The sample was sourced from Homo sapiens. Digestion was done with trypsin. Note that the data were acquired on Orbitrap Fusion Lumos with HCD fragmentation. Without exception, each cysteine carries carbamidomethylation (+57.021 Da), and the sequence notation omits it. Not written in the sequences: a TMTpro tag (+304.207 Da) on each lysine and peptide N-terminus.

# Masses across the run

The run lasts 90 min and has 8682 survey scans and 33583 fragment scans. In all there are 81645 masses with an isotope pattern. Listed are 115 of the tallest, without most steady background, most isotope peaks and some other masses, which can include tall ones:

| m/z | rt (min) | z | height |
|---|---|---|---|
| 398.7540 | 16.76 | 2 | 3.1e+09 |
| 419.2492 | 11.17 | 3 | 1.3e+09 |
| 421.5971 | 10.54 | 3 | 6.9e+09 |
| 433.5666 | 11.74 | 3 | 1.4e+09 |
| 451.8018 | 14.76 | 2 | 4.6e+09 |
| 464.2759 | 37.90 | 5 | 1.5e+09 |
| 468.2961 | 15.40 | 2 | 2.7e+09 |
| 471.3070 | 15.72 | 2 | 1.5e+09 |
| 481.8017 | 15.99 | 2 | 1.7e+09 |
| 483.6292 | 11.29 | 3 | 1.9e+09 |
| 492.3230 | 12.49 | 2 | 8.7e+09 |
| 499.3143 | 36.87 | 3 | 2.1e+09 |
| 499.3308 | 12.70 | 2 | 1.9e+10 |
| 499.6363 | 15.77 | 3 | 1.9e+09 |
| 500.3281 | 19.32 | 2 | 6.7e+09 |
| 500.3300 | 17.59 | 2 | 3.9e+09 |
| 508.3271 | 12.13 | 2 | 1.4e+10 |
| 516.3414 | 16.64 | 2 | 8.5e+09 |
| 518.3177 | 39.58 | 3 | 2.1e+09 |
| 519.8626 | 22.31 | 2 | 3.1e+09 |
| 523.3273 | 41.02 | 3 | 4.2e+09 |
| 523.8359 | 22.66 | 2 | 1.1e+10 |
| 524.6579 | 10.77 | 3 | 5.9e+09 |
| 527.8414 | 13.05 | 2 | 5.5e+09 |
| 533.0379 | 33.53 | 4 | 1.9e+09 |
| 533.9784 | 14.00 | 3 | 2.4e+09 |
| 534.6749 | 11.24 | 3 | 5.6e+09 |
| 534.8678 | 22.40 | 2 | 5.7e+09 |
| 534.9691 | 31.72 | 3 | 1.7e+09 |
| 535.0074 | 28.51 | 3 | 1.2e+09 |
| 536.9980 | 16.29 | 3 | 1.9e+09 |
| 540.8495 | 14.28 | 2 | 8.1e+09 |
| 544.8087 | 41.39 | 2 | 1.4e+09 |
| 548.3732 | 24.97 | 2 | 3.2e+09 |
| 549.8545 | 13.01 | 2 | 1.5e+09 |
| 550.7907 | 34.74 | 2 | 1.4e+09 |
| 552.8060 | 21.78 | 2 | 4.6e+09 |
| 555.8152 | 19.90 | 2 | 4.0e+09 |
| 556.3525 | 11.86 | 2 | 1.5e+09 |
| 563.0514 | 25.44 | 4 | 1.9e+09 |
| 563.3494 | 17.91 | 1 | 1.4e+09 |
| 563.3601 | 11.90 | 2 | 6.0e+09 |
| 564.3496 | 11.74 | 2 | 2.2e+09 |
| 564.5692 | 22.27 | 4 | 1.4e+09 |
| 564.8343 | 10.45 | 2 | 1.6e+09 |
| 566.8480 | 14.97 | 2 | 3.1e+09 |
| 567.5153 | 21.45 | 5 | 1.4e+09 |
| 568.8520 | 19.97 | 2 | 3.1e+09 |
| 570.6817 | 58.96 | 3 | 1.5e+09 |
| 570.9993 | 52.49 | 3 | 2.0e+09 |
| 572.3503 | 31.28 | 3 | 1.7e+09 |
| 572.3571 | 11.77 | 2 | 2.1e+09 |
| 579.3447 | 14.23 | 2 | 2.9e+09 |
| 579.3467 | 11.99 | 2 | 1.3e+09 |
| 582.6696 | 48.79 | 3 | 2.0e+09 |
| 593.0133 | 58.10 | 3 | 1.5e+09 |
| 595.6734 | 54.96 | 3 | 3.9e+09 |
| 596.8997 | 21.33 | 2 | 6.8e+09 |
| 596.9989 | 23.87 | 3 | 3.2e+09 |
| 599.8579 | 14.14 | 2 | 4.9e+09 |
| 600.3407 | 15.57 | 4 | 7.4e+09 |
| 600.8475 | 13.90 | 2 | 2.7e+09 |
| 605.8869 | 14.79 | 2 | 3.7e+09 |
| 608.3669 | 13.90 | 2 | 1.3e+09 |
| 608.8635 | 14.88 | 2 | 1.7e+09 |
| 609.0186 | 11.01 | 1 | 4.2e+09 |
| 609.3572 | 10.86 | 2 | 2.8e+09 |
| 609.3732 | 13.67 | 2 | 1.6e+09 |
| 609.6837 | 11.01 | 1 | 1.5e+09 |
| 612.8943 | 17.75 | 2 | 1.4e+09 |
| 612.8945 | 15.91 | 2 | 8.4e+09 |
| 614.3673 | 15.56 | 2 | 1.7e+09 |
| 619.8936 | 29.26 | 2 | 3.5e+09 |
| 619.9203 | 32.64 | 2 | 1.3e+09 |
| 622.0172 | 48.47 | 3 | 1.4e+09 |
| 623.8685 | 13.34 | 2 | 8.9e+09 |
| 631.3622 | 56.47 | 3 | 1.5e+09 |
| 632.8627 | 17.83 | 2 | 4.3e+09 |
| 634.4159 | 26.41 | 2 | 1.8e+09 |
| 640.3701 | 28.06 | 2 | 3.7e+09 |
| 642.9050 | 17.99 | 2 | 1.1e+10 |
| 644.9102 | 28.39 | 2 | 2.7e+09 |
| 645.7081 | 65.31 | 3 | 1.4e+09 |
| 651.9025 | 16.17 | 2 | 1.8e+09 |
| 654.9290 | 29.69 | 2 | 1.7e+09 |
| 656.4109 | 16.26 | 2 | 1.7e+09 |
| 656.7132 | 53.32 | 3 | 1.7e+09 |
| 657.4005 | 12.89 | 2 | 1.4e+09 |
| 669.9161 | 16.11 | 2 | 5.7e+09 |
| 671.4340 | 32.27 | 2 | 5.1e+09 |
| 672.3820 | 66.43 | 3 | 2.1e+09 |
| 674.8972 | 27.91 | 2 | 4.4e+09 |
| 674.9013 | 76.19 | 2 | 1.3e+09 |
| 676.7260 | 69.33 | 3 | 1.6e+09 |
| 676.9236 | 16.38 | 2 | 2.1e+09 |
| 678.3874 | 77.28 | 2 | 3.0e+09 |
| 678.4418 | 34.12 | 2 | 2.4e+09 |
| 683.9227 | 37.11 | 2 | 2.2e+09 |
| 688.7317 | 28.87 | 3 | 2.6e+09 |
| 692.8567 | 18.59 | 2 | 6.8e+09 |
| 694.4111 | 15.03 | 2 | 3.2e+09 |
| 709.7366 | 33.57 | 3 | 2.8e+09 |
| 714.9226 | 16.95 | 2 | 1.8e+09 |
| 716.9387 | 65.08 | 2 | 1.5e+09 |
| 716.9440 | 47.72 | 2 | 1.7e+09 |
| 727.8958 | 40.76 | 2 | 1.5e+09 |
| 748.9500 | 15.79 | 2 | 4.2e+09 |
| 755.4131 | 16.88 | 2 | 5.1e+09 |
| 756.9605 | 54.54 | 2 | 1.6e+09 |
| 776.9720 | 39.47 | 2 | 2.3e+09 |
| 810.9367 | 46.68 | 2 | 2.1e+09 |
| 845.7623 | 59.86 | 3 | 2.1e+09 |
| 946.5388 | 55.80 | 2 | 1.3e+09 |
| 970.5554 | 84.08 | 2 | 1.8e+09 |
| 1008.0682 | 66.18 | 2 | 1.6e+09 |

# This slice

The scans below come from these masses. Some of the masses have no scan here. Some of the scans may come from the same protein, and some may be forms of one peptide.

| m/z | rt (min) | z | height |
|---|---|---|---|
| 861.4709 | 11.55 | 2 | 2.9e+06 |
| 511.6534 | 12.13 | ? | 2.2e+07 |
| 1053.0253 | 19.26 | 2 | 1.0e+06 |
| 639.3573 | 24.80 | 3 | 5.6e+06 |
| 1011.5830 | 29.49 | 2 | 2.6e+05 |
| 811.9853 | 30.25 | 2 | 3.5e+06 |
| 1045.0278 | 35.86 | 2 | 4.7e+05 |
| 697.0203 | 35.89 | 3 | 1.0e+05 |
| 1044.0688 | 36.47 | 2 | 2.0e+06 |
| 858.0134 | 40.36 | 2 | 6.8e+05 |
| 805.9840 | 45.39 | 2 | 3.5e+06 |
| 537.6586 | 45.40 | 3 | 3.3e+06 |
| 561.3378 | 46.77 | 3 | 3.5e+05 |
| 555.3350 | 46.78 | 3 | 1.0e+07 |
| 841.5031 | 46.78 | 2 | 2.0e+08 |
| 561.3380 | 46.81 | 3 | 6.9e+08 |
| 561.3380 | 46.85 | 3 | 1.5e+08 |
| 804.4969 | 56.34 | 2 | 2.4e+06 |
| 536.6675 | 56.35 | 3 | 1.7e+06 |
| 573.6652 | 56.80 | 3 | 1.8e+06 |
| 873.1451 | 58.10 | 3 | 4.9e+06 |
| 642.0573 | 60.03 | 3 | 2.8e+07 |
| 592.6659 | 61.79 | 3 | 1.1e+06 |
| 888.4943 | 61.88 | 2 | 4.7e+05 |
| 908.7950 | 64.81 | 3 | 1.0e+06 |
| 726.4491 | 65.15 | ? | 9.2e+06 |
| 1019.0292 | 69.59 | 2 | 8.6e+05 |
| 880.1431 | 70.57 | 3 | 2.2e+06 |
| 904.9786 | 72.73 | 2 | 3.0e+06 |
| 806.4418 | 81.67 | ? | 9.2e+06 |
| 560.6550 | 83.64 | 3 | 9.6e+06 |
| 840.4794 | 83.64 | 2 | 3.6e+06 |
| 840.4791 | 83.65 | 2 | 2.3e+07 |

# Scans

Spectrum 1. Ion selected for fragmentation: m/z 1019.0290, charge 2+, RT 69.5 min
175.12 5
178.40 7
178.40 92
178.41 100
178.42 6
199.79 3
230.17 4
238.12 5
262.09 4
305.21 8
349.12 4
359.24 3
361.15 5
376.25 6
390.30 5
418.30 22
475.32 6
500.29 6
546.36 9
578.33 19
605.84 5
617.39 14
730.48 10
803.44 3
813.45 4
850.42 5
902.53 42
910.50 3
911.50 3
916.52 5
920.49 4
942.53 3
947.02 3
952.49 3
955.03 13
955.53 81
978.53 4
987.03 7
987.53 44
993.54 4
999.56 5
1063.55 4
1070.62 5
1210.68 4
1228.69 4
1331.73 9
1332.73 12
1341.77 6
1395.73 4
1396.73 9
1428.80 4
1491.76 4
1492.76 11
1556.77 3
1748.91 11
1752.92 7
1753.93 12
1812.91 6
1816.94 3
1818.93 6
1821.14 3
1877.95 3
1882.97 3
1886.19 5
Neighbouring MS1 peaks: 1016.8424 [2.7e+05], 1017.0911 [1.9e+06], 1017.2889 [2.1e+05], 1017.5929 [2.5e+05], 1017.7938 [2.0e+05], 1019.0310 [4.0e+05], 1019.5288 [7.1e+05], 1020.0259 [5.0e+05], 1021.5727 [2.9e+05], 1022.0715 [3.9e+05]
Labelled peaks:
- y1 +R, 175.12
- y3 +AL, 359.24
- b1 +L, 418.30
- b2 +C, 578.33
- b4 +PQ, 803.44
- b5 +L, 916.52
- b6 +M(ox), 1063.55
- y7-CH4SO, 813.45
- y8-CH4SO, 910.50
- y12-CH4SO, 1395.73
- b6-CH4SO, 999.56
- a1, 390.30
- precursor-CH4SO 2+, 987.03
- tag ion, 305.21
- y8-CH4SO isotope, 911.50
First choice: LCPQLM(ox)PM(ox)LEEALR [90%]
From: Importin-4 (IPO4, Q8TEX9)

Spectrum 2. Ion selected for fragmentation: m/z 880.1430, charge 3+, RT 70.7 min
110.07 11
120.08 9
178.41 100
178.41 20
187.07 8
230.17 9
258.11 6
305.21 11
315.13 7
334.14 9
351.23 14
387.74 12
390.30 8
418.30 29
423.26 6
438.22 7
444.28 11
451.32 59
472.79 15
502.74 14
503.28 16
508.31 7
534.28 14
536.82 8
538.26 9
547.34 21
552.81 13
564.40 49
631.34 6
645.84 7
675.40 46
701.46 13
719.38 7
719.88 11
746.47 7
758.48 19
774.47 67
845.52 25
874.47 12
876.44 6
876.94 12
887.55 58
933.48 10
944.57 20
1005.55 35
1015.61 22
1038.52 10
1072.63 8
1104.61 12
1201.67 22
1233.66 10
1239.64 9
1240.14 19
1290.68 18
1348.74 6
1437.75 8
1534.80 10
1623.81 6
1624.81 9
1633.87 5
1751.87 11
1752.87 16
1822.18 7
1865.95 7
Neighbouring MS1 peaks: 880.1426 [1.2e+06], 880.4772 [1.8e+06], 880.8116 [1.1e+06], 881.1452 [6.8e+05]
Labelled peaks:
- y1 +K, 451.32
- y2 +L, 564.40
- y3 +H, 701.46
- y3 2+, 351.23
- y4 +G, 758.48
- y5 +S, 845.52
- y5 2+, 423.26
- y6 +C, 1005.55
- y6 2+, 503.28
- y7 +V, 1104.61
- y7 2+, 552.81
- y8 +E, 1233.66
- y9 +G, 1290.68
- y9 2+, 645.84
- y10 +F, 1437.75
- y10 2+, 719.38
- y12 +GE, 1623.81
- y14 +GA, 1751.87
- y14 2+, 876.44
- b1 +I, 418.30
- b2 +E, 547.34
- b3 +Q, 675.40
- b4 +V, 774.47
- b5 +I, 887.55
- b6 +G, 944.57
- b7 +A, 1015.61
- b8 +G, 1072.63
- b9 +E, 1201.67
- b10 +F, 1348.74
- b12 +GE, 1534.80
- b13 +V, 1633.87
- a1, 390.30
- a4, 746.47
- precursor-NH3 3+, 874.47
- internal GE, 187.07
- internal EQ, 258.11
- internal GAGE, 315.13
- internal GEF, 334.14
- immonium H, 110.07
- immonium F, 120.08
- tag ion, 305.21
- y10 2+ isotope, 719.88
- y14 2+ isotope, 876.94
- y12 isotope, 1624.81
- y14 isotope, 1752.87
First choice: IEQVIGAGEFGEVCSGHLK [99%]
From: Ephrin type-B receptor 2 (EPHB2, P29323)

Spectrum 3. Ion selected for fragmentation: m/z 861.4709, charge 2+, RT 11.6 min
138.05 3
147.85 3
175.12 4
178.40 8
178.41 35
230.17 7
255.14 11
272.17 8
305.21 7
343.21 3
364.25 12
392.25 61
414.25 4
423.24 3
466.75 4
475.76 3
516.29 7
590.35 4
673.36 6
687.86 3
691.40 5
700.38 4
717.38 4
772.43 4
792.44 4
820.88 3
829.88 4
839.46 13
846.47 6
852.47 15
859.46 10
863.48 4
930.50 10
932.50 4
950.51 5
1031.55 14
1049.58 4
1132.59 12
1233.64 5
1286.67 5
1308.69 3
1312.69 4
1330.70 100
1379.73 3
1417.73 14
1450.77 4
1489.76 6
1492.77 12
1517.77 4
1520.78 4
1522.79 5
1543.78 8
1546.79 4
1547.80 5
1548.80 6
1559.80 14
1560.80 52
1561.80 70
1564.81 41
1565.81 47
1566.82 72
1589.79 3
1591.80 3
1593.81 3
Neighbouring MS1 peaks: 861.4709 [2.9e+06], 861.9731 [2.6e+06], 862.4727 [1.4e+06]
Labelled peaks:
- y1 +R, 175.12
- y2 +P, 272.17
- y3 +A, 343.21
- y4 +A, 414.25
- y7 +SAT, 673.36
- y8 +V, 772.43
- y9 +S, 859.46
- y10 +A, 930.50
- y11 +T, 1031.55
- y12 +T, 1132.59
- y13 +T, 1233.64
- y14 +P, 1330.70
- b1 +S, 392.25
- b3 +PT, 590.35
- b4 +T, 691.40
- b5 +T, 792.44
- b6 +A, 863.48
- b7 +S, 950.51
- b8 +V, 1049.58
- b11 +SAT, 1308.69
- b12 +A, 1379.73
- b13 +A, 1450.77
- y2-NH3, 255.14
- y14-H2O, 1312.69
- b7-H2O, 932.50
- a1, 364.25
- precursor-H2O 2+, 852.47
- tag ion, 305.21
First choice: SPTTTASVSATAAPR [99%]
From: ETS-related transcription factor Elf-2 (ELF2, Q15723)

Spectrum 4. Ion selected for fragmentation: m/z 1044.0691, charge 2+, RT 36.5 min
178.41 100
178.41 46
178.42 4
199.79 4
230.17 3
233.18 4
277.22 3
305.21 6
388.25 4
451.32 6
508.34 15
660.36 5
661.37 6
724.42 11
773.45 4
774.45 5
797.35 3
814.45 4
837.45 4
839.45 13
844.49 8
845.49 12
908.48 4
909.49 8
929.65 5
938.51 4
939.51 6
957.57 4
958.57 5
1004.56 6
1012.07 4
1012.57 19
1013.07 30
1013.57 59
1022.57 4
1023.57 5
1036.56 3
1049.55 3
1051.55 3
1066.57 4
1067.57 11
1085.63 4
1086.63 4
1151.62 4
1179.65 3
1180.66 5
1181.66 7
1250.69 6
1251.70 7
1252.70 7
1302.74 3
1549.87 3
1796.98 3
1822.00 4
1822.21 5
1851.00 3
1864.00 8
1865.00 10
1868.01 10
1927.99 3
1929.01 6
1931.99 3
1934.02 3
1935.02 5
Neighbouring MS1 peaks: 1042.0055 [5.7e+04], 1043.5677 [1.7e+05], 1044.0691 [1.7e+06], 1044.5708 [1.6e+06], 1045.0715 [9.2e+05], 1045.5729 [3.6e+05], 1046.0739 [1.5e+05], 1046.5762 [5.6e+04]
Labelled peaks:
- y1 +K, 451.32
- y2 +G, 508.34
- y4 +SE, 724.42
- y5 +D, 839.45
- y6 +V, 938.51
- y7 +Q, 1066.57
- y8 +I, 1179.65
- y9 +A, 1250.69
- b5, 837.45
- b6 +A, 908.48
- b4-CH4SO, 660.36
- b5-CH4SO, 773.45
- b6-CH4SO, 844.49
- b7-CH4SO, 957.57
- b8-CH4SO, 1085.63
- precursor-CH4SO 2+, 1012.07
- tag ion, 305.21
- b8-CH4SO isotope, 1086.63
- y8 isotope, 1180.66
- y8 2nd isotope, 1181.66
- y9 isotope, 1251.70
- y9 2nd isotope, 1252.70
First choice: M(ox)SNALAIQVDSEGK [90%]
From: SNW domain-containing protein 1 (SNW1, Q13573)

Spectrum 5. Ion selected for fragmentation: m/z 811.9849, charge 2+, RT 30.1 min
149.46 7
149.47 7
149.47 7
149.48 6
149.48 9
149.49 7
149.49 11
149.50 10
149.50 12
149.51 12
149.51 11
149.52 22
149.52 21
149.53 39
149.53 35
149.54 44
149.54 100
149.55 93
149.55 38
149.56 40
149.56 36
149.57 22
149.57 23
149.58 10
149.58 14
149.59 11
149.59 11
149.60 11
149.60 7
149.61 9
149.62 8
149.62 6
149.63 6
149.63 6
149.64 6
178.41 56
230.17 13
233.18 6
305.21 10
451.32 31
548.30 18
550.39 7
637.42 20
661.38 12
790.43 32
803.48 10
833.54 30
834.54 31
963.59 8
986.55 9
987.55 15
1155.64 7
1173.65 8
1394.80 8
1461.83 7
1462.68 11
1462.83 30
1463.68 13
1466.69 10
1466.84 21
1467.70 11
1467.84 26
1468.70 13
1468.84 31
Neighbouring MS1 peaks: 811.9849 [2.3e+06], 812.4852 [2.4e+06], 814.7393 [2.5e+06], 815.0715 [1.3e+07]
Labelled peaks:
- y1 +K, 451.32
- y2 +V, 550.39
- y3 +S, 637.42
- y5 +PV, 833.54
- b3 +GGE, 548.30
- b4 +I, 661.38
- b5 +Q(deam), 790.43
- b7 +PV, 986.55
- tag ion, 305.21
- y5 isotope, 834.54
First choice: GGEIQ(deam)PVSVK [80%]
From: 10 kDa heat shock protein, mitochondrial (HSPE1, P61604), if the peptide is right

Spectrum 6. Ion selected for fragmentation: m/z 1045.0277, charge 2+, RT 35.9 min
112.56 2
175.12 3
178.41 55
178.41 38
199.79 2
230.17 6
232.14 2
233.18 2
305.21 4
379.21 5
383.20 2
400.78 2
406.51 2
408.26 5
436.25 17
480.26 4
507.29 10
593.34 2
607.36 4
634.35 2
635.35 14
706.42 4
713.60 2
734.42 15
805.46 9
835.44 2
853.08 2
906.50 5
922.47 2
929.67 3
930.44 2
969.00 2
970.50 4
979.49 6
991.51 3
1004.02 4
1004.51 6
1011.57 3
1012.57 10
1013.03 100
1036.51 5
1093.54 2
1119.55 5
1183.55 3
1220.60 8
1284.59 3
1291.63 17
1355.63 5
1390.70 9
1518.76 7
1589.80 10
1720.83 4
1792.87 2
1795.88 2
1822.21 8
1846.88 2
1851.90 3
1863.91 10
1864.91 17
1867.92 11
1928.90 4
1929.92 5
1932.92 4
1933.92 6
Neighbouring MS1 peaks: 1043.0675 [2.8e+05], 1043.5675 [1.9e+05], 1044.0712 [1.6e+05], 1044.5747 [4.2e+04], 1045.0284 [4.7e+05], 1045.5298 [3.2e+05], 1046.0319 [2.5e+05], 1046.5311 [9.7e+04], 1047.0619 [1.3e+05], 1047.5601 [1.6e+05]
Labelled peaks:
- y1 +R, 175.12
- y2 +G, 232.14
- y3 +F, 379.21
- y4 +T, 480.26
- y5 +I, 593.34
- y7 +NQ, 835.44
- y8 +S, 922.47
- y9 +G, 979.49
- y11 +GM(ox), 1183.55
- y12 +T, 1284.59
- y13 +A, 1355.63
- b1 +M, 436.25
- b2 +A, 507.29
- b3 +Q, 635.35
- b4 +V, 734.42
- b5 +A, 805.46
- b6 +T, 906.50
- y11-CH4SO, 1119.55
- y12-CH4SO, 1220.60
- y13-CH4SO, 1291.63
- y14-CH4SO, 1390.70
- y15-CH4SO, 1518.76
- y16-CH4SO, 1589.80
- b8-NH3, 1093.54
- a1, 408.26
- a3, 607.36
- a4, 706.42
- precursor-CH4SO 2+, 1013.03
- precursor-NH3 2+, 1036.51
- tag ion, 305.21
First choice: MAQVATGM(ox)GSNQITFGR [99%]
From: Epsin-2 (EPN2, O95208)

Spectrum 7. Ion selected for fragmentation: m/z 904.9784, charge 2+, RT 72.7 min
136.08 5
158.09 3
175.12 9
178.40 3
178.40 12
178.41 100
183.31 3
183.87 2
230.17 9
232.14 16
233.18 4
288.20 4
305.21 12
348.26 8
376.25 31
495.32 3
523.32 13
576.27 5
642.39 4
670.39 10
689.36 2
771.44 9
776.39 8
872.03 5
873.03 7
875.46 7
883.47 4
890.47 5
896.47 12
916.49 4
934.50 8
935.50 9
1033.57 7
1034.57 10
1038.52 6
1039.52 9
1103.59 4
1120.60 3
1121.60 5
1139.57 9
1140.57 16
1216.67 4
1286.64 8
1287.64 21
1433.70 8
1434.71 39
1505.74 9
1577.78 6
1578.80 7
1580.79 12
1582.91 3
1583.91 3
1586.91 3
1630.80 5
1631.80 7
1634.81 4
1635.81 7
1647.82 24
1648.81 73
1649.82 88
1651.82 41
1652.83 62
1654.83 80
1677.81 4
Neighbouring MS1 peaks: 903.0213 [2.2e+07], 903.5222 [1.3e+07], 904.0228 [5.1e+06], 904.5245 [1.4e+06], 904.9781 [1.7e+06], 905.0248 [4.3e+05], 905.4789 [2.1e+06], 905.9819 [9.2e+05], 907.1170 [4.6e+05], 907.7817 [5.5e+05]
Labelled peaks:
- y1 +R, 175.12
- y2 +G, 232.14
- y5 +SQE, 576.27
- y6 +L, 689.36
- y7 +S, 776.39
- y8 +V, 875.46
- y9 +Y, 1038.52
- y10 +T, 1139.57
- y11 +F, 1286.64
- y12 +F, 1433.70
- b1 +A, 376.25
- b2 +F, 523.32
- b3 +F, 670.39
- b4 +T, 771.44
- b5 +Y, 934.50
- b6 +V, 1033.57
- b7 +S, 1120.60
- y1-NH3, 158.09
- b5-H2O, 916.49
- a1, 348.26
- a2, 495.32
- a3, 642.39
- immonium Y, 136.08
- tag ion, 305.21
- b5 isotope, 935.50
First choice: AFFTYVSLSQEGR [99%]
From: Cytosolic acyl coenzyme A thioester hydrolase (ACOT7, O00154)

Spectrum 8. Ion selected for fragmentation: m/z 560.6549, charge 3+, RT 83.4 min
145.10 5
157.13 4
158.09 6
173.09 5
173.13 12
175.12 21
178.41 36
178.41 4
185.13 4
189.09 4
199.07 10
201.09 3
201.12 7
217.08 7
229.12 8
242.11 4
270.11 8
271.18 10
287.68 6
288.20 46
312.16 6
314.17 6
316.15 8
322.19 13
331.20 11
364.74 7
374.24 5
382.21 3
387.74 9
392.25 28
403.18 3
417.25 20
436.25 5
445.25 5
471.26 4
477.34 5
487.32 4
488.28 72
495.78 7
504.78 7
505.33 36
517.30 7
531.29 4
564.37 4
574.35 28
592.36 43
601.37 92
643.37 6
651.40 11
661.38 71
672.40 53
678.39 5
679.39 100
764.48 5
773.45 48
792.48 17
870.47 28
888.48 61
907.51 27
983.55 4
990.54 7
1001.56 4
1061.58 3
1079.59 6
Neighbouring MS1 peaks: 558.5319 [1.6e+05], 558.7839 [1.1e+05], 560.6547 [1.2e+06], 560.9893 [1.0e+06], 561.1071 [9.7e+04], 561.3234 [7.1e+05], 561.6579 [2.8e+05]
Labelled peaks:
- y1 +R, 175.12
- y2 +L, 288.20
- y3 +E, 417.25
- y4 +A, 488.28
- y5 +L, 601.37
- y6 +A, 672.40
- y7 +T, 773.45
- y8 +D, 888.48
- y9 +L, 1001.56
- b1 +S, 392.25
- b2 +L, 505.33
- b3 +S, 592.36
- b4 +S, 679.39
- b5 +L, 792.48
- b6 +D, 907.51
- b8 +TA, 1079.59
- y1-NH3, 158.09
- y2-NH3, 271.18
- y4-NH3, 471.26
- y8-H2O, 870.47
- y9-H2O, 983.55
- b2-H2O, 487.32
- b3-H2O, 574.35
- b4-H2O, 661.38
- b7-H2O, 990.54
- b8-H2O, 1061.58
- a2, 477.34
- a3, 564.37
- a4, 651.40
- a5, 764.48
- internal TA-CO, 145.10
- internal AL-CO, 157.13
- internal TA, 173.09
- internal LS-CO, 173.13
- internal AL, 185.13
- internal DT-CO, 189.09
- internal DT-H2O, 199.07
- internal AE, 201.09
- internal LS, 201.12
- internal DT, 217.08
- internal LD, 229.12
- internal LAE, 314.17
- internal SLD, 316.15
- internal SSLD, 403.18
First choice: SLSSLDTALAELR [99%]
From: Bargin (BARGIN, Q6ZT62) (or a close relative)

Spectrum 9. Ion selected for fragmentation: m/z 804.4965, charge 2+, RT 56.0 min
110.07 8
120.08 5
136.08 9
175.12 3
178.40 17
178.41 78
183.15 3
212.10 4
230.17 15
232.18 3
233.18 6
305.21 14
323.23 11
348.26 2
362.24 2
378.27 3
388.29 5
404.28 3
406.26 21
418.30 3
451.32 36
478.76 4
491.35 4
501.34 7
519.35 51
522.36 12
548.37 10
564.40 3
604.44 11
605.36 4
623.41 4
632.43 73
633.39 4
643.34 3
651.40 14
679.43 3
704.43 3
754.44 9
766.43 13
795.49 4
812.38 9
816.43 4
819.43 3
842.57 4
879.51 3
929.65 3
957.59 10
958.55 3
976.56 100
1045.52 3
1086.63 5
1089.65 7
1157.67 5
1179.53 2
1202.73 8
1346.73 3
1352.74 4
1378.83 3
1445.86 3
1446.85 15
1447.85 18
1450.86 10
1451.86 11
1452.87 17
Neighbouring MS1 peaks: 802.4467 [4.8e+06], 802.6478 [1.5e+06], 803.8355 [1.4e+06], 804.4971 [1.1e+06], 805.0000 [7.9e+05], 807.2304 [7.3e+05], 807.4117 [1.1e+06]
Labelled peaks:
- y1 +K, 451.32
- y2 +A, 522.36
- y3 +E, 651.40
- y4 +D, 766.43
- y5 +I, 879.51
- y6 +P, 976.56
- y7 +I, 1089.65
- y8 +L, 1202.73
- b1 +T, 406.26
- b2 +L, 519.35
- b3 +I, 632.43
- b5 +PI, 842.57
- b6 +D, 957.59
- b7 +E, 1086.63
- b8 +A, 1157.67
- y3-H2O, 633.39
- y6-H2O, 958.55
- b2-H2O, 501.34
- a1, 378.27
- a2, 491.35
- a3, 604.44
- precursor-H2O 2+, 795.49
- tag ion, 305.21
First choice: TLIPIDEAK [99%]
From: Importin-4 (IPO4, Q8TEX9)

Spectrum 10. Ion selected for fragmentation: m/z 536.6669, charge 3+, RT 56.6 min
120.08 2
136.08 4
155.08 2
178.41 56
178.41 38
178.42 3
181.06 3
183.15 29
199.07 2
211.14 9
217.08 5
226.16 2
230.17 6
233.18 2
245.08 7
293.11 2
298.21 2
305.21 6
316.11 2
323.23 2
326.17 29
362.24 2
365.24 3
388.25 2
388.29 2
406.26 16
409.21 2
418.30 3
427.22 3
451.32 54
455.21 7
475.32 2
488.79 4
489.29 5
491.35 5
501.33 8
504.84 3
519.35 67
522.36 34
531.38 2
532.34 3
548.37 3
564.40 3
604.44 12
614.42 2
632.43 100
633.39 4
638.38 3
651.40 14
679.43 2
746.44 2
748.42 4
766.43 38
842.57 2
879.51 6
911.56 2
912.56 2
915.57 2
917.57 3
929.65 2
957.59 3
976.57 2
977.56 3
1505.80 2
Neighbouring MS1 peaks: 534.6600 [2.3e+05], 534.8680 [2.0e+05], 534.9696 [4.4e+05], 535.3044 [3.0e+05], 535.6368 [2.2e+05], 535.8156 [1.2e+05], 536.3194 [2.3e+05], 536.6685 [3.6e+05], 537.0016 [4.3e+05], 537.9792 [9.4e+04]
The same neutral mass as scan 9, at another charge. Recurring here: scan 9's b5, b6, y1, y2, y3, y4, y5 and y6.
Labelled peaks:
- y1 +K, 451.32
- y1 2+, 226.16
- y2 +A, 522.36
- y3 +E, 651.40
- y4 +D, 766.43
- y5 +I, 879.51
- y6 +P, 976.57
- y6 2+, 488.79
- b1 +T, 406.26
- b2 +L, 519.35
- b3 +I, 632.43
- b5 +PI, 842.57
- b6 +D, 957.59
- y3-H2O, 633.39
- y4-H2O, 748.42
- b2-H2O, 501.33
- b3-H2O, 614.42
- a2, 491.35
- a3, 604.44
- internal IP-CO, 183.15
- internal IP, 211.14
- internal DE-CO, 217.08
- internal DE, 245.08
- internal DEA, 316.11
- internal PID, 326.17
- internal PIDE, 455.21
- tag ion, 305.21
- y6 2+ isotope, 489.29
First choice: TLIPIDEAK [99%]
From: Importin-4 (IPO4, Q8TEX9)

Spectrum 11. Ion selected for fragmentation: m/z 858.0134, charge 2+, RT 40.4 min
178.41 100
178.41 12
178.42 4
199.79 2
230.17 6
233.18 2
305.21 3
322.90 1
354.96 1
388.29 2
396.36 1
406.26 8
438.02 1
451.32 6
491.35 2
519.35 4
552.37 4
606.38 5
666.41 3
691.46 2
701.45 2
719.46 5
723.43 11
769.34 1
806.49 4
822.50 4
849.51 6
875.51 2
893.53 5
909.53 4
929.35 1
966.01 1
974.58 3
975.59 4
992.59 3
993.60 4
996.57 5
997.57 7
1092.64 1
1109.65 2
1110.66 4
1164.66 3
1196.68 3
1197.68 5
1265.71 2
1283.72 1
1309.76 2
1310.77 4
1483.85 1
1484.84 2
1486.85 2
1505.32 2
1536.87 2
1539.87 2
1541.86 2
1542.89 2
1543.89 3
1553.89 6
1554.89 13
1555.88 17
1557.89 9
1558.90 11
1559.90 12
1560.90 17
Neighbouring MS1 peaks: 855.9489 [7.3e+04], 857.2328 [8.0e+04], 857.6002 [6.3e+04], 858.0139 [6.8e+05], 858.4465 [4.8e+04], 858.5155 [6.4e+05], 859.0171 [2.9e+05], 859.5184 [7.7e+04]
Labelled peaks:
- y1 +K, 451.32
- y2 +T, 552.37
- y3 +N, 666.41
- y4 +G, 723.43
- y5 +V, 822.50
- y6 +S, 909.53
- y7 +S, 996.57
- y8 +L, 1109.65
- y9 +S, 1196.68
- y10 +L, 1309.76
- b1 +T, 406.26
- b2 +L, 519.35
- b3 +S, 606.38
- b4 +L, 719.46
- b5 +S, 806.49
- b6 +S, 893.53
- b7 +V, 992.59
- b4-H2O, 701.45
- b6-H2O, 875.51
- b7-H2O, 974.58
- a2, 491.35
- a4, 691.46
- tag ion, 305.21
First choice: TLSLSSVGNTK [99%]
From: Anillin (ANLN, Q9NQW6)

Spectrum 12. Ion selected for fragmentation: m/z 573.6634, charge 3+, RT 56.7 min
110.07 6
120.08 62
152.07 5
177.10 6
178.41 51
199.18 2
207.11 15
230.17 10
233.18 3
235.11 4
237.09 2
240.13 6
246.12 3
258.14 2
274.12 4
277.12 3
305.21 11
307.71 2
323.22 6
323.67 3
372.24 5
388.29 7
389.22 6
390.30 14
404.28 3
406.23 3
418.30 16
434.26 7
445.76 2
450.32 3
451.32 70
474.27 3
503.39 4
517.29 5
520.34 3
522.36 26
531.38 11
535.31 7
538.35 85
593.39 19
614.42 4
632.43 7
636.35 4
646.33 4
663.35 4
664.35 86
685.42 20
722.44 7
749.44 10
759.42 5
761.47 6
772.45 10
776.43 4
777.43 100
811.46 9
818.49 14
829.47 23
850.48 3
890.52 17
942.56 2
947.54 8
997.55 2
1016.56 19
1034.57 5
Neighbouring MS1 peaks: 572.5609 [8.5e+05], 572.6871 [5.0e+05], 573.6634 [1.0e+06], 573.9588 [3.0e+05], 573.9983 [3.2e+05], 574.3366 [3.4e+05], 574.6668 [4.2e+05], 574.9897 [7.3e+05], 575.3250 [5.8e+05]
Labelled peaks:
- y1 +K, 451.32
- y2 +S, 538.35
- y3 +F, 685.42
- y4 +S, 772.45
- y5 +G, 829.47
- y6 +L, 942.56
- b1 +E, 434.26
- b2 +T, 535.31
- b3 +E, 664.35
- b4 +L, 777.43
- b5 +L, 890.52
- b6 +G, 947.54
- b7 +S, 1034.57
- y2-H2O, 520.34
- y5-H2O, 811.46
- y5-H2O 2+, 406.23
- b2-H2O, 517.29
- b3-H2O, 646.33
- b4-H2O, 759.42
- b7-H2O, 1016.56
- a3, 636.35
- a4, 749.44
- internal SF-CO, 207.11
- internal SF, 235.11
- internal LGS-H2O, 240.13
- internal LGS, 258.14
- immonium F, 120.08
- tag ion, 305.21
First choice: ETELLGSFSK [99%]
From: Protein diaphanous homolog 3 (DIAPH3, Q9NSV4)

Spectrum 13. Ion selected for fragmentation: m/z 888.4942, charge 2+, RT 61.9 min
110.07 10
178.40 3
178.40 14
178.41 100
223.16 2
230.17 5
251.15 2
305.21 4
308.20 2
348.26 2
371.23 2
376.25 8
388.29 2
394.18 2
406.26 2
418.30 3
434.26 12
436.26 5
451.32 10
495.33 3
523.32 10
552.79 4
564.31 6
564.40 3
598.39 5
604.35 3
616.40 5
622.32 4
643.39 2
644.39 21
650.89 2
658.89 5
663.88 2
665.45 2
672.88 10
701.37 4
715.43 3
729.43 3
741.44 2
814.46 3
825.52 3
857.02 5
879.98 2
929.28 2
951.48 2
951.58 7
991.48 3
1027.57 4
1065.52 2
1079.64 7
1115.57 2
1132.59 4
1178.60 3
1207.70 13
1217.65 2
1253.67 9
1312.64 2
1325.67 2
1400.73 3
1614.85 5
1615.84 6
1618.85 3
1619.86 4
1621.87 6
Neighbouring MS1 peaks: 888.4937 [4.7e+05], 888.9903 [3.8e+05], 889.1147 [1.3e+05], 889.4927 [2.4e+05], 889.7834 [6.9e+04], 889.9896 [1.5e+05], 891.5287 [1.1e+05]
Labelled peaks:
- y1 +K, 451.32
- y2 +F, 598.39
- y4 +NL, 825.52
- y6 +SD, 1027.57
- y8 +PE, 1253.67
- y9 +F, 1400.73
- b1 +A, 376.25
- b2 +F, 523.32
- b6, 951.48
- b7 +N, 1065.52
- b8 +L, 1178.60
- b9 +F, 1325.67
- a1, 348.26
- a2, 495.33
- precursor-NH3 2+, 879.98
- tag ion, 305.21
First choice: AFPESDNLFK [99%]
From: Ubiquitin-conjugating enzyme E2 C (UBE2C, O00762)

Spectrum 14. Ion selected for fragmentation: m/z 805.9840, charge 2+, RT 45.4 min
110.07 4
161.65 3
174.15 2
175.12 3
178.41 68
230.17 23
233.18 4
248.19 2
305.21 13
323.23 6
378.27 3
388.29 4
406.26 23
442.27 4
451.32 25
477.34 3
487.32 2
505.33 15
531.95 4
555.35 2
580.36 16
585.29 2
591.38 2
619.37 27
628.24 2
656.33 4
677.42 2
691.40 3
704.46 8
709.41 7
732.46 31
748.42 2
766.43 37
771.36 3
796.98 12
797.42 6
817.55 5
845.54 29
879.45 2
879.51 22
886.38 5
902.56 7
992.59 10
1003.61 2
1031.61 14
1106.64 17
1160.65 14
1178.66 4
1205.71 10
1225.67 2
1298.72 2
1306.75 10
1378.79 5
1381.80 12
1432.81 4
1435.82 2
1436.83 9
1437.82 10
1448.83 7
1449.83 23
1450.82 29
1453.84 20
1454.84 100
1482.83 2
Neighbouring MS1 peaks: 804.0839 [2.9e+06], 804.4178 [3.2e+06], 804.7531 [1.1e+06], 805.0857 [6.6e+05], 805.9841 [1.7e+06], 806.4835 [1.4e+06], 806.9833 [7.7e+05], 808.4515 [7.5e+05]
Labelled peaks:
- y1 +K, 451.32
- y2 +E, 580.36
- y3 +E, 709.41
- y4 +G, 766.43
- y5 +L, 879.51
- y6 +L, 992.59
- y7 +N, 1106.64
- y8 +V, 1205.71
- b1 +T, 406.26
- b2 +V, 505.33
- b3 +N, 619.37
- b4 +L, 732.46
- b5 +L, 845.54
- b6 +G, 902.56
- b7 +E, 1031.61
- b8 +E, 1160.65
- y3-H2O, 691.40
- y4-H2O, 748.42
- b2-H2O, 487.32
- a1, 378.27
- a2, 477.34
- a3, 591.38
- a4, 704.46
- a5, 817.55
- a7, 1003.61
- precursor-H2O 2+, 796.98
- tag ion, 305.21
First choice: TVNLLGEEK [99%]
From: Receptor expression-enhancing protein 5 (REEP5, Q00765)

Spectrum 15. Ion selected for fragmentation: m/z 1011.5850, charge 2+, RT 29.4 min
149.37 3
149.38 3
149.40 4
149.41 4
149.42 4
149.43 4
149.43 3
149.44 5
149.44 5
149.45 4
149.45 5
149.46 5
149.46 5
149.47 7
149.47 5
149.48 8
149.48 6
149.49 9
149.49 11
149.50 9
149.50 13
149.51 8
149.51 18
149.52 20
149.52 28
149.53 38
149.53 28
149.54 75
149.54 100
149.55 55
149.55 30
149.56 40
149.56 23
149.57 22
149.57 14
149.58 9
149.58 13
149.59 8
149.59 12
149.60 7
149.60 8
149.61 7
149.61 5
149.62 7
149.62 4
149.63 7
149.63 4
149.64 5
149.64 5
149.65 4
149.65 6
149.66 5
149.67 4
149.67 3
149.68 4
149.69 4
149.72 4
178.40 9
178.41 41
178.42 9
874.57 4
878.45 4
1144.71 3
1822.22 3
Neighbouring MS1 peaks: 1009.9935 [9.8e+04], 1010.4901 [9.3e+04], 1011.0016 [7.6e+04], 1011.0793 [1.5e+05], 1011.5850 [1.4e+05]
Labelled peaks:
- y5, 874.57
- b6, 878.45
First choice: DQTASAPATPLVNK as its M+1 isotope [35%]
From: Cordon-bleu protein-like 1 (COBLL1, Q53SF7), if the peptide is right

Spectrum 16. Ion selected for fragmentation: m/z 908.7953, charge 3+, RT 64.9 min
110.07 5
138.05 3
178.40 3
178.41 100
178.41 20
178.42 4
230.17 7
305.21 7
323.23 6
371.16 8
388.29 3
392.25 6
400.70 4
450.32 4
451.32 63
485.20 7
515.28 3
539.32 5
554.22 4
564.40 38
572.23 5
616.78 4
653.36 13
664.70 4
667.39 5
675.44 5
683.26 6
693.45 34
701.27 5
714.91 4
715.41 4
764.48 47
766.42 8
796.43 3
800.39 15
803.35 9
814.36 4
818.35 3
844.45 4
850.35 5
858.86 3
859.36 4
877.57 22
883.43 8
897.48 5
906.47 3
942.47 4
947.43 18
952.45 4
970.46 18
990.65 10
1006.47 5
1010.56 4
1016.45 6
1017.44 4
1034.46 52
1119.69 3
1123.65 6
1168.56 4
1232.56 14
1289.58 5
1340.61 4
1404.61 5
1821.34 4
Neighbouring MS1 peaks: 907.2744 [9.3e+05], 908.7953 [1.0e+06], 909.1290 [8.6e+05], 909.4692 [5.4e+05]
Labelled peaks:
- y1 +K, 451.32
- y2 +I, 564.40
- y3 +E, 693.45
- y4 +A, 764.48
- y5 +L, 877.57
- y6 +L, 990.65
- y7 +E, 1119.69
- b1 +S, 392.25
- b2 +F, 539.32
- b3 +N, 653.36
- b4 +M(ox), 800.39
- b5 +M(ox), 947.43
- b6 +S, 1034.46
- b8 +PT, 1232.56
- b9 +G, 1289.58
- b10 +D, 1404.61
- y3-H2O, 675.44
- b5-CH4SO, 883.43
- b6-CH4SO, 970.46
- b6-H2O, 1016.45
- b6-NH3, 1017.44
- b8-CH4SO, 1168.56
- b10-CH4SO, 1340.61
- a6, 1006.47
- internal PTGD, 371.16
- internal PTGDN, 485.20
- internal PTGDNS, 572.23
- tag ion, 305.21
First choice: SFNM(ox)M(ox)SPTGDNSELLAEIK [99%]
From: Espin (ESPN, B1AK53)

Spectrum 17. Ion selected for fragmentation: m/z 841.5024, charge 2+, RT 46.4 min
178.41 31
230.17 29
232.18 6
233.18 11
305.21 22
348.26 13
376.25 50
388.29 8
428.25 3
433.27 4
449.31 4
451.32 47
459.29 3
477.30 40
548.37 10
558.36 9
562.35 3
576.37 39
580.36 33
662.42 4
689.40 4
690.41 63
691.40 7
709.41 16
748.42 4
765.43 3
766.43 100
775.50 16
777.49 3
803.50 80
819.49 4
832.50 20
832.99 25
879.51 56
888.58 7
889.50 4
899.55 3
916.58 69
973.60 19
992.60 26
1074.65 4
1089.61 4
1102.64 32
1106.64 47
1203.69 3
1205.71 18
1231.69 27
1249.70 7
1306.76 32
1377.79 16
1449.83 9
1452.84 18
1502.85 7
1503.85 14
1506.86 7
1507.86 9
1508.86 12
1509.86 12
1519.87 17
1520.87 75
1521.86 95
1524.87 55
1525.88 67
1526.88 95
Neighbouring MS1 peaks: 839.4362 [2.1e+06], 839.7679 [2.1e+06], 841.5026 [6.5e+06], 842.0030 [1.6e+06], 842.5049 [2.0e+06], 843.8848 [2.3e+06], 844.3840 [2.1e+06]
Compared with scan 14, the neutral mass is about 71.04 Da heavier. Shared peaks include that scan's y1, y2, y3, y4, y5, y6, y7 and y8. Moved by the same mass: scan 14's b1 to 477.30 (b2 here), b2 to 576.37 (b3 here), b3 to 690.41 (b4 here), b4 to 803.50 (b5 here), b5 to 916.58 (b6 here).
Labelled peaks:
- y1 +K, 451.32
- y2 +E, 580.36
- y3 +E, 709.41
- y4 +G, 766.43
- y5 +L, 879.51
- y6 +L, 992.60
- y7 +N, 1106.64
- y8 +V, 1205.71
- y9 +T, 1306.76
- b1 +A, 376.25
- b2 +T, 477.30
- b3 +V, 576.37
- b4 +N, 690.41
- b5 +L, 803.50
- b6 +L, 916.58
- b7 +G, 973.60
- b8 +E, 1102.64
- b9 +E, 1231.69
- y2-H2O, 562.35
- y3-H2O, 691.40
- y4-H2O, 748.42
- y7-NH3, 1089.61
- b2-H2O, 459.29
- b3-H2O, 558.36
- b6-NH3, 899.55
- a1, 348.26
- a2, 449.31
- a3, 548.37
- a4, 662.42
- a5, 775.50
- a6, 888.58
- a8, 1074.65
- a9, 1203.69
- precursor-H2O 2+, 832.50
- precursor-NH3 2+, 832.99
- internal TVNL, 428.25
- tag ion, 305.21
First choice: ATVNLLGEEK [99%]
From: Receptor expression-enhancing protein 5 (REEP5, Q00765)

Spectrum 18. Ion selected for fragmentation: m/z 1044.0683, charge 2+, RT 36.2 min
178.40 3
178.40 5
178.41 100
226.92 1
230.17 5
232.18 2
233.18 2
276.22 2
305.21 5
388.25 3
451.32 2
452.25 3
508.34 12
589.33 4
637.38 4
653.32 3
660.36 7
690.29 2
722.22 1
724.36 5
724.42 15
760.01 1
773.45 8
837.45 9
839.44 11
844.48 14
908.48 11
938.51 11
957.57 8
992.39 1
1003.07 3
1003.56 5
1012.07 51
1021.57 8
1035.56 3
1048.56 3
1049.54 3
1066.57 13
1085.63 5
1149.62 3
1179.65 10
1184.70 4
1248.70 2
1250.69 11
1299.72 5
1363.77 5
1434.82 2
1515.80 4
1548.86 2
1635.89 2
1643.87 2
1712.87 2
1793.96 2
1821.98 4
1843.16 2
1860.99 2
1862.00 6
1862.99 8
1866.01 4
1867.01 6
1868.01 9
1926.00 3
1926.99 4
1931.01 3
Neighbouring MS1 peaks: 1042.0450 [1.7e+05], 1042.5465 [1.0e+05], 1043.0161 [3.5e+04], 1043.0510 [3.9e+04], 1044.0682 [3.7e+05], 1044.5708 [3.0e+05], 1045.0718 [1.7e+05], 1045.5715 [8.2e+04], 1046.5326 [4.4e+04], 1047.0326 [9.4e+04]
Same precursor as scan 4 and at about the same time. Recurring here: that scan's y1, y2, y4, y5, y6, y7, y8 and y9.
Labelled peaks:
- y1 +K, 451.32
- y2 +G, 508.34
- y3 +E, 637.38
- y4 +S, 724.42
- y5 +D, 839.44
- y6 +V, 938.51
- y7 +Q, 1066.57
- y8 +I, 1179.65
- y9 +A, 1250.69
- y10 +L, 1363.77
- y11 +A, 1434.82
- y12 +N, 1548.86
- y13 +S, 1635.89
- b1 +M(ox), 452.25
- b3 +SN, 653.32
- b4 +A, 724.36
- b5 +L, 837.45
- b6 +A, 908.48
- b7 +I, 1021.57
- b8 +Q, 1149.62
- b9 +V, 1248.70
- y7-H2O, 1048.56
- y7-NH3, 1049.54
- b3-CH4SO, 589.33
- b4-CH4SO, 660.36
- b5-CH4SO, 773.45
- b6-CH4SO, 844.48
- b7-CH4SO, 957.57
- b7-H2O, 1003.56
- b8-CH4SO, 1085.63
- b9-CH4SO, 1184.70
- b10-CH4SO, 1299.72
- b12-CH4SO, 1515.80
- precursor-CH4SO 2+, 1012.07
- precursor-NH3 2+, 1035.56
- tag ion, 305.21
First choice: M(ox)SNALAIQVDSEGK [99%]
From: SNW domain-containing protein 1 (SNW1, Q13573)

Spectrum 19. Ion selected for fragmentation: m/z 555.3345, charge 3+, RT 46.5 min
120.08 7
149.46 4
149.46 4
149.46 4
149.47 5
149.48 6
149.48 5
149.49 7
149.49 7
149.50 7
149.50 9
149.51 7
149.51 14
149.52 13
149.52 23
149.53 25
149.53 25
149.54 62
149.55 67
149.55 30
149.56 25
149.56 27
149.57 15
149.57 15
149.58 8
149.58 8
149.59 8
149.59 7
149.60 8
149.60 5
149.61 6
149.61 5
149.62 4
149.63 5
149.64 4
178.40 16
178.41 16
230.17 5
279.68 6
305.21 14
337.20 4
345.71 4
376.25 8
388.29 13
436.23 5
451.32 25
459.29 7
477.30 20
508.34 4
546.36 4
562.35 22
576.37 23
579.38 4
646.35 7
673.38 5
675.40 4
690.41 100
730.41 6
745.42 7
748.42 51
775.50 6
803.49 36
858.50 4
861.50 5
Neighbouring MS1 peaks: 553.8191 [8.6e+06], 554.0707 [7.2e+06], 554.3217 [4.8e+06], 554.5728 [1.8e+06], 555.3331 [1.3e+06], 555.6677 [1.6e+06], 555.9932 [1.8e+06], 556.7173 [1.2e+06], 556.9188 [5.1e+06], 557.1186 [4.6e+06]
Against scan 17, this peptide measures about 18.01 Da lighter. Recurring here: scan 17's b1, b2, b3, b4, b5 and y1. Shifted by that mass: that scan's y2 to 562.35, y4 to 748.42, y5 to 861.50.
Labelled peaks:
- y1 +K, 451.32
- y2 +E(-h2o), 562.35
- y4 +GE, 748.42
- y5 +L, 861.50
- b1 +A, 376.25
- b2 +T, 477.30
- b3 +V, 576.37
- b4 +N, 690.41
- b5 +L, 803.49
- y3-H2O 2+, 337.20
- y4-H2O, 730.41
- b2-H2O, 459.29
- b4-NH3, 673.38
- a5, 775.50
- tag ion, 305.21
First choice: ATVNLLGEE(-h2o)K [75%]; else ATVNLLGE(-h2o)EK [10%]
From: Receptor expression-enhancing protein 5 (REEP5, Q00765)

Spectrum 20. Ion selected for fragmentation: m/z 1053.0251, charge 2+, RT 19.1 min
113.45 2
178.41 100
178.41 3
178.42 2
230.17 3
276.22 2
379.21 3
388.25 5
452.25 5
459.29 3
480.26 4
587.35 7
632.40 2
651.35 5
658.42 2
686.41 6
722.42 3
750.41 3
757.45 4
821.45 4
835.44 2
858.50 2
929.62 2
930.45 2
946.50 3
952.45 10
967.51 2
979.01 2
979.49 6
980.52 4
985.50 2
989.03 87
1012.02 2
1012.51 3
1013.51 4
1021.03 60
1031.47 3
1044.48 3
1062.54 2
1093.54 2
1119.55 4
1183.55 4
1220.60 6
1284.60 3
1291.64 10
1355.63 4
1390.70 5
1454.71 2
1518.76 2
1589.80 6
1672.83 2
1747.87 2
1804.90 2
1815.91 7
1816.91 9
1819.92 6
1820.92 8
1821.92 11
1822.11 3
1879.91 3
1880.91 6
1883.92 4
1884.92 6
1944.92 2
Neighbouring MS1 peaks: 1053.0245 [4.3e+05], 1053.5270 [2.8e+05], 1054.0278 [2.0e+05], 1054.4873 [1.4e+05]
Against scan 6, the neutral mass is about 15.99 Da heavier. The peaks in common include that scan's y3, y4, y7, y9, y11, y12 and y13. Moved by the same mass: that scan's b1 to 452.25, b3 to 651.35, b4 to 750.41, b5 to 821.45.
Labelled peaks:
- y3 +FGR, 379.21
- y4 +T, 480.26
- y7 +NQI, 835.44
- y9 +GS, 979.49
- y11 +GM(ox), 1183.55
- y12 +T, 1284.60
- y13 +A, 1355.63
- y14 +V, 1454.71
- b1 +M(ox), 452.25
- b3 +AQ, 651.35
- b4 +V, 750.41
- b5 +A, 821.45
- y11-CH4SO, 1119.55
- y12-CH4SO, 1220.60
- y13-CH4SO, 1291.64
- y14-CH4SO, 1390.70
- y15-CH4SO, 1518.76
- y16-CH4SO, 1589.80
- b2-CH4SO, 459.29
- b3-CH4SO, 587.35
- b4-CH4SO, 686.41
- b5-CH4SO, 757.45
- b6-CH4SO, 858.50
- a4, 722.42
- precursor-CH4SO 2+, 1021.03
First choice: M(ox)AQVATGM(ox)GSNQITFGR [90%]
From: Epsin-2 (EPN2, O95208)

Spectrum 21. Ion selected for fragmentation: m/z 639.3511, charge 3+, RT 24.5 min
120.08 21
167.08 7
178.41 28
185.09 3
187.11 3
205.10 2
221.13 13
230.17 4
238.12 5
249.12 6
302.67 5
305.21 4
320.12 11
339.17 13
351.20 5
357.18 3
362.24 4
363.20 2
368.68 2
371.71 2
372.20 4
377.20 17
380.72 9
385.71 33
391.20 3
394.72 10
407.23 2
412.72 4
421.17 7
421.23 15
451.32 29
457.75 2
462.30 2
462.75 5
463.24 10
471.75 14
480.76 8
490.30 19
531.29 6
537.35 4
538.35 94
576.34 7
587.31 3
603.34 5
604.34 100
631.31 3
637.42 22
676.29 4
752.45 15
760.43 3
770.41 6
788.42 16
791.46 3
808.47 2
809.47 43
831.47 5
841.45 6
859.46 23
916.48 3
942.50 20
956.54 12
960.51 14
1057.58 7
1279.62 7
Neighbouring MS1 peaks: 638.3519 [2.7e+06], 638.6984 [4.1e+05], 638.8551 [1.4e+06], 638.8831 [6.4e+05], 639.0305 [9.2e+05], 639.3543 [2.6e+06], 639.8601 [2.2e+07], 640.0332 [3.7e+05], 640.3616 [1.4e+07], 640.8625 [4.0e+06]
Labelled peaks:
- y1 +K, 451.32
- y2 +S, 538.35
- y3 +V, 637.42
- y4 +D, 752.45
- y5 +G, 809.47
- y6 +F, 956.54
- y7 +T, 1057.58
- b1 +G, 362.24
- b2 +Q, 490.30
- b3 +N, 604.34
- b5 +PS, 788.42
- b6 +A, 859.46
- b7 +T, 960.51
- b10 +FGD, 1279.62
- y5-H2O, 791.46
- b3-NH3, 587.31
- b5-H2O, 770.41
- b6-H2O, 841.45
- b7-H2O, 942.50
- a2, 462.30
- a3, 576.34
- a5, 760.43
- a6, 831.47
- internal PS-H2O, 167.08
- internal PS, 185.09
- internal VS, 187.11
- internal FG, 205.10
- internal TF-CO, 221.13
- internal TF, 249.12
- internal FGD, 320.12
- internal PSAT, 357.18
- internal TFGD, 421.17
- immonium F, 120.08
- tag ion, 305.21
First choice: GQNPSATFGDVSK [99%]
From: TOX high mobility group box family member 2 (TOX2, Q96NM4)

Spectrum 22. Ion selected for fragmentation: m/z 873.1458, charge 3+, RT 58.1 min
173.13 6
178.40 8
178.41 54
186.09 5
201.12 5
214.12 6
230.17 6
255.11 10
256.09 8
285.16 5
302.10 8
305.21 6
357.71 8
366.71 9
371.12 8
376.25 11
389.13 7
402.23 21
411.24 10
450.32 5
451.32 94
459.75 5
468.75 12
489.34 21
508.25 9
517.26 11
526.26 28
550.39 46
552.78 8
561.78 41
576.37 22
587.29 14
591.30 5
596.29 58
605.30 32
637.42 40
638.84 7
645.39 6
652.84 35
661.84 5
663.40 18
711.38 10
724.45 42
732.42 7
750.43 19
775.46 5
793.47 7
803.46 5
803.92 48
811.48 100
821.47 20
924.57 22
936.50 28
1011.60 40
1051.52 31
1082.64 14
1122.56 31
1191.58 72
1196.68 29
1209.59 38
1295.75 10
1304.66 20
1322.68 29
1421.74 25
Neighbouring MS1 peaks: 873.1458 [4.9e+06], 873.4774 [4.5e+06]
Labelled peaks:
- y1 +K, 451.32
- y2 +V, 550.39
- y3 +S, 637.42
- y4 +S, 724.45
- y5 +S, 811.48
- y6 +I, 924.57
- y7 +S, 1011.60
- y8 +A, 1082.64
- y9 +N, 1196.68
- y10 +V, 1295.75
- b1 +A, 376.25
- b2 +L, 489.34
- b3 +S, 576.37
- b4 +S, 663.40
- b5 +S, 750.43
- b6 +A, 821.47
- b7 +D, 936.50
- b8 +D, 1051.52
- b9 +A, 1122.56
- b10 +S, 1209.59
- b11 +L, 1322.68
- b12 +V, 1421.74
- y5-H2O, 793.47
- b4-H2O, 645.39
- b5-H2O, 732.42
- b6-H2O, 803.46
- b10-H2O, 1191.58
- b11-H2O, 1304.66
- internal LS-CO, 173.13
- internal NA, 186.09
- internal LS, 201.12
- internal VN, 214.12
- internal VNA, 285.16
- internal ADD, 302.10
- internal SADD, 389.13
- tag ion, 305.21
First choice: ALSSSADDASLVNASISSSVK [99%]
From: Anillin (ANLN, Q9NQW6)

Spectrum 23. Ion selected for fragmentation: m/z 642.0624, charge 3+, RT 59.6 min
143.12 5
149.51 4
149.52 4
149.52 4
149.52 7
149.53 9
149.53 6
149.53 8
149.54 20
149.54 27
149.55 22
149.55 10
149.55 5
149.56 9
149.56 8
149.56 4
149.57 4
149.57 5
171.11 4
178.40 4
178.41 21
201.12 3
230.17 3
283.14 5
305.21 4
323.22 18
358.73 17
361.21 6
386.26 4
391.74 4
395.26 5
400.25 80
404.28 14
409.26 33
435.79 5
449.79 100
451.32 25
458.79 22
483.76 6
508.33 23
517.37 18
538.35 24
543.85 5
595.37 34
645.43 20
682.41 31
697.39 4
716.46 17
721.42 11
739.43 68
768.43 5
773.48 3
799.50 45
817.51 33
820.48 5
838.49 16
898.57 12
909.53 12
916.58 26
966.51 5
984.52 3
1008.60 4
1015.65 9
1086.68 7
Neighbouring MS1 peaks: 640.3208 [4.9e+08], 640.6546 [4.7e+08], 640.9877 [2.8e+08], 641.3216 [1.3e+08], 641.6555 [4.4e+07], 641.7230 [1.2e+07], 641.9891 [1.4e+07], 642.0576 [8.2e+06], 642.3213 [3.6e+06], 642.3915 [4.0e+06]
Labelled peaks:
- y1 +K, 451.32
- y2 +S, 538.35
- y3 +G, 595.37
- y4 +S, 682.41
- y5 +G, 739.43
- y6 +V, 838.49
- y7 +A, 909.53
- y8 +V, 1008.60
- b1 +V, 404.28
- b2 +L, 517.37
- b3 +Q, 645.43
- b4 +A, 716.46
- b5 +T, 817.51
- b6 +V, 916.58
- b7 +V, 1015.65
- b8 +A, 1086.68
- y5-H2O, 721.42
- y5-H2O 2+, 361.21
- y6-H2O, 820.48
- b5-H2O, 799.50
- b6-H2O, 898.57
- internal VA-CO, 143.12
- internal VA, 171.11
- internal TV, 201.12
- tag ion, 305.21
First choice: VLQATVVAVGSGSK [99%]
From: 10 kDa heat shock protein, mitochondrial (HSPE1, P61604)

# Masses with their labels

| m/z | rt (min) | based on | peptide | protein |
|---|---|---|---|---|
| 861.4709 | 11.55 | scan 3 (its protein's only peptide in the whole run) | SPTTTASVSATAAPR | ELF2 (rests on one peptide) |
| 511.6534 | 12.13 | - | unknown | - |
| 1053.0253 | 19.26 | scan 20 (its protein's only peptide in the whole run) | M(ox)AQVATGM(ox)GSNQITFGR | EPN2 (rests on one peptide) |
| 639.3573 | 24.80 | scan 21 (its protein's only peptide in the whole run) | GQNPSATFGDVSK | TOX2 (rests on one peptide) |
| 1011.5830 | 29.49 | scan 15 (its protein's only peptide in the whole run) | DQTASAPATPLVNK as its M+1 isotope (only a guess) | COBLL1, if the peptide is right (rests on one peptide) |
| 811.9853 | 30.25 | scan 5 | GGEIQ(deam)PVSVK (uncertain) | HSPE1, if the peptide is right |
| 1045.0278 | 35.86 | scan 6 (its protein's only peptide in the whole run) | MAQVATGM(ox)GSNQITFGR | EPN2 (rests on one peptide) |
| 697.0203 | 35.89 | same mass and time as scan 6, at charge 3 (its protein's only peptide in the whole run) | MAQVATGM(ox)GSNQITFGR | EPN2 (rests on one peptide) |
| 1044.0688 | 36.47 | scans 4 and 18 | M(ox)SNALAIQVDSEGK | SNW1 |
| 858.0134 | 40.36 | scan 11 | TLSLSSVGNTK | ANLN |
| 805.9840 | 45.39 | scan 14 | TVNLLGEEK | REEP5 |
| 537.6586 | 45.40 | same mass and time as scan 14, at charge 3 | TVNLLGEEK | REEP5 |
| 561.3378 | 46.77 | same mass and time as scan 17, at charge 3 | ATVNLLGEEK | REEP5 |
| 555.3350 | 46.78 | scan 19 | ATVNLLGEE(-h2o)K (site uncertain) | REEP5 |
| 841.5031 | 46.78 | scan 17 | ATVNLLGEEK | REEP5 |
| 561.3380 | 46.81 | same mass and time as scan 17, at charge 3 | ATVNLLGEEK | REEP5 |
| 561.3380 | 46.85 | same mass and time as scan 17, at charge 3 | ATVNLLGEEK | REEP5 |
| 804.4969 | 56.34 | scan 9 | TLIPIDEAK | IPO4 |
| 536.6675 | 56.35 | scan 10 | TLIPIDEAK | IPO4 |
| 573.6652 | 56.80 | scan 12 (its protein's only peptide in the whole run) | ETELLGSFSK | DIAPH3 (rests on one peptide) |
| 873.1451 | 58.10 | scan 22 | ALSSSADDASLVNASISSSVK | ANLN |
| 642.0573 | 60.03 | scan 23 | VLQATVVAVGSGSK | HSPE1 |
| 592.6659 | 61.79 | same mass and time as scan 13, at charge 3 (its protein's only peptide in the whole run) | AFPESDNLFK | UBE2C (rests on one peptide) |
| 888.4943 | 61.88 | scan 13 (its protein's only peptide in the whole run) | AFPESDNLFK | UBE2C (rests on one peptide) |
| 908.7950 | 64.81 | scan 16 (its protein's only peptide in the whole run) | SFNM(ox)M(ox)SPTGDNSELLAEIK | ESPN (rests on one peptide) |
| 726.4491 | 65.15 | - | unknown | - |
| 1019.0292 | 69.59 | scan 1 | LCPQLM(ox)PM(ox)LEEALR | IPO4 |
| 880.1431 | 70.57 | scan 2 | IEQVIGAGEFGEVCSGHLK | EPHB2 |
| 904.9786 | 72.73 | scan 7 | AFFTYVSLSQEGR | ACOT7 |
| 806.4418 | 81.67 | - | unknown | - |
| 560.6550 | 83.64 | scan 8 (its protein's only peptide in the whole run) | SLSSLDTALAELR | BARGIN (or a close relative) (rests on one peptide) |
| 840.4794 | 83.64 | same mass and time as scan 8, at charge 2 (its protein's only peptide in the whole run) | SLSSLDTALAELR | BARGIN (or a close relative) (rests on one peptide) |
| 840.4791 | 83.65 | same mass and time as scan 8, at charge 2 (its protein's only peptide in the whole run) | SLSSLDTALAELR | BARGIN (or a close relative) (rests on one peptide) |

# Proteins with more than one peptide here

- Scans 1, 9 and 10: 2 peptides of Importin-4 (IPO4, Q8TEX9). These scans cover residues 212-220 and 349-362 of its 1081 residues.
- Scans 11 and 22: 2 peptides of Anillin (ANLN, Q9NQW6). These scans cover residues 272-292 and 946-956 of its 1124 residues.
- Scans 14, 17 and 19: 2 peptides of Receptor expression-enhancing protein 5 (REEP5, Q00765). These scans cover residues 177-186 of its 189 residues.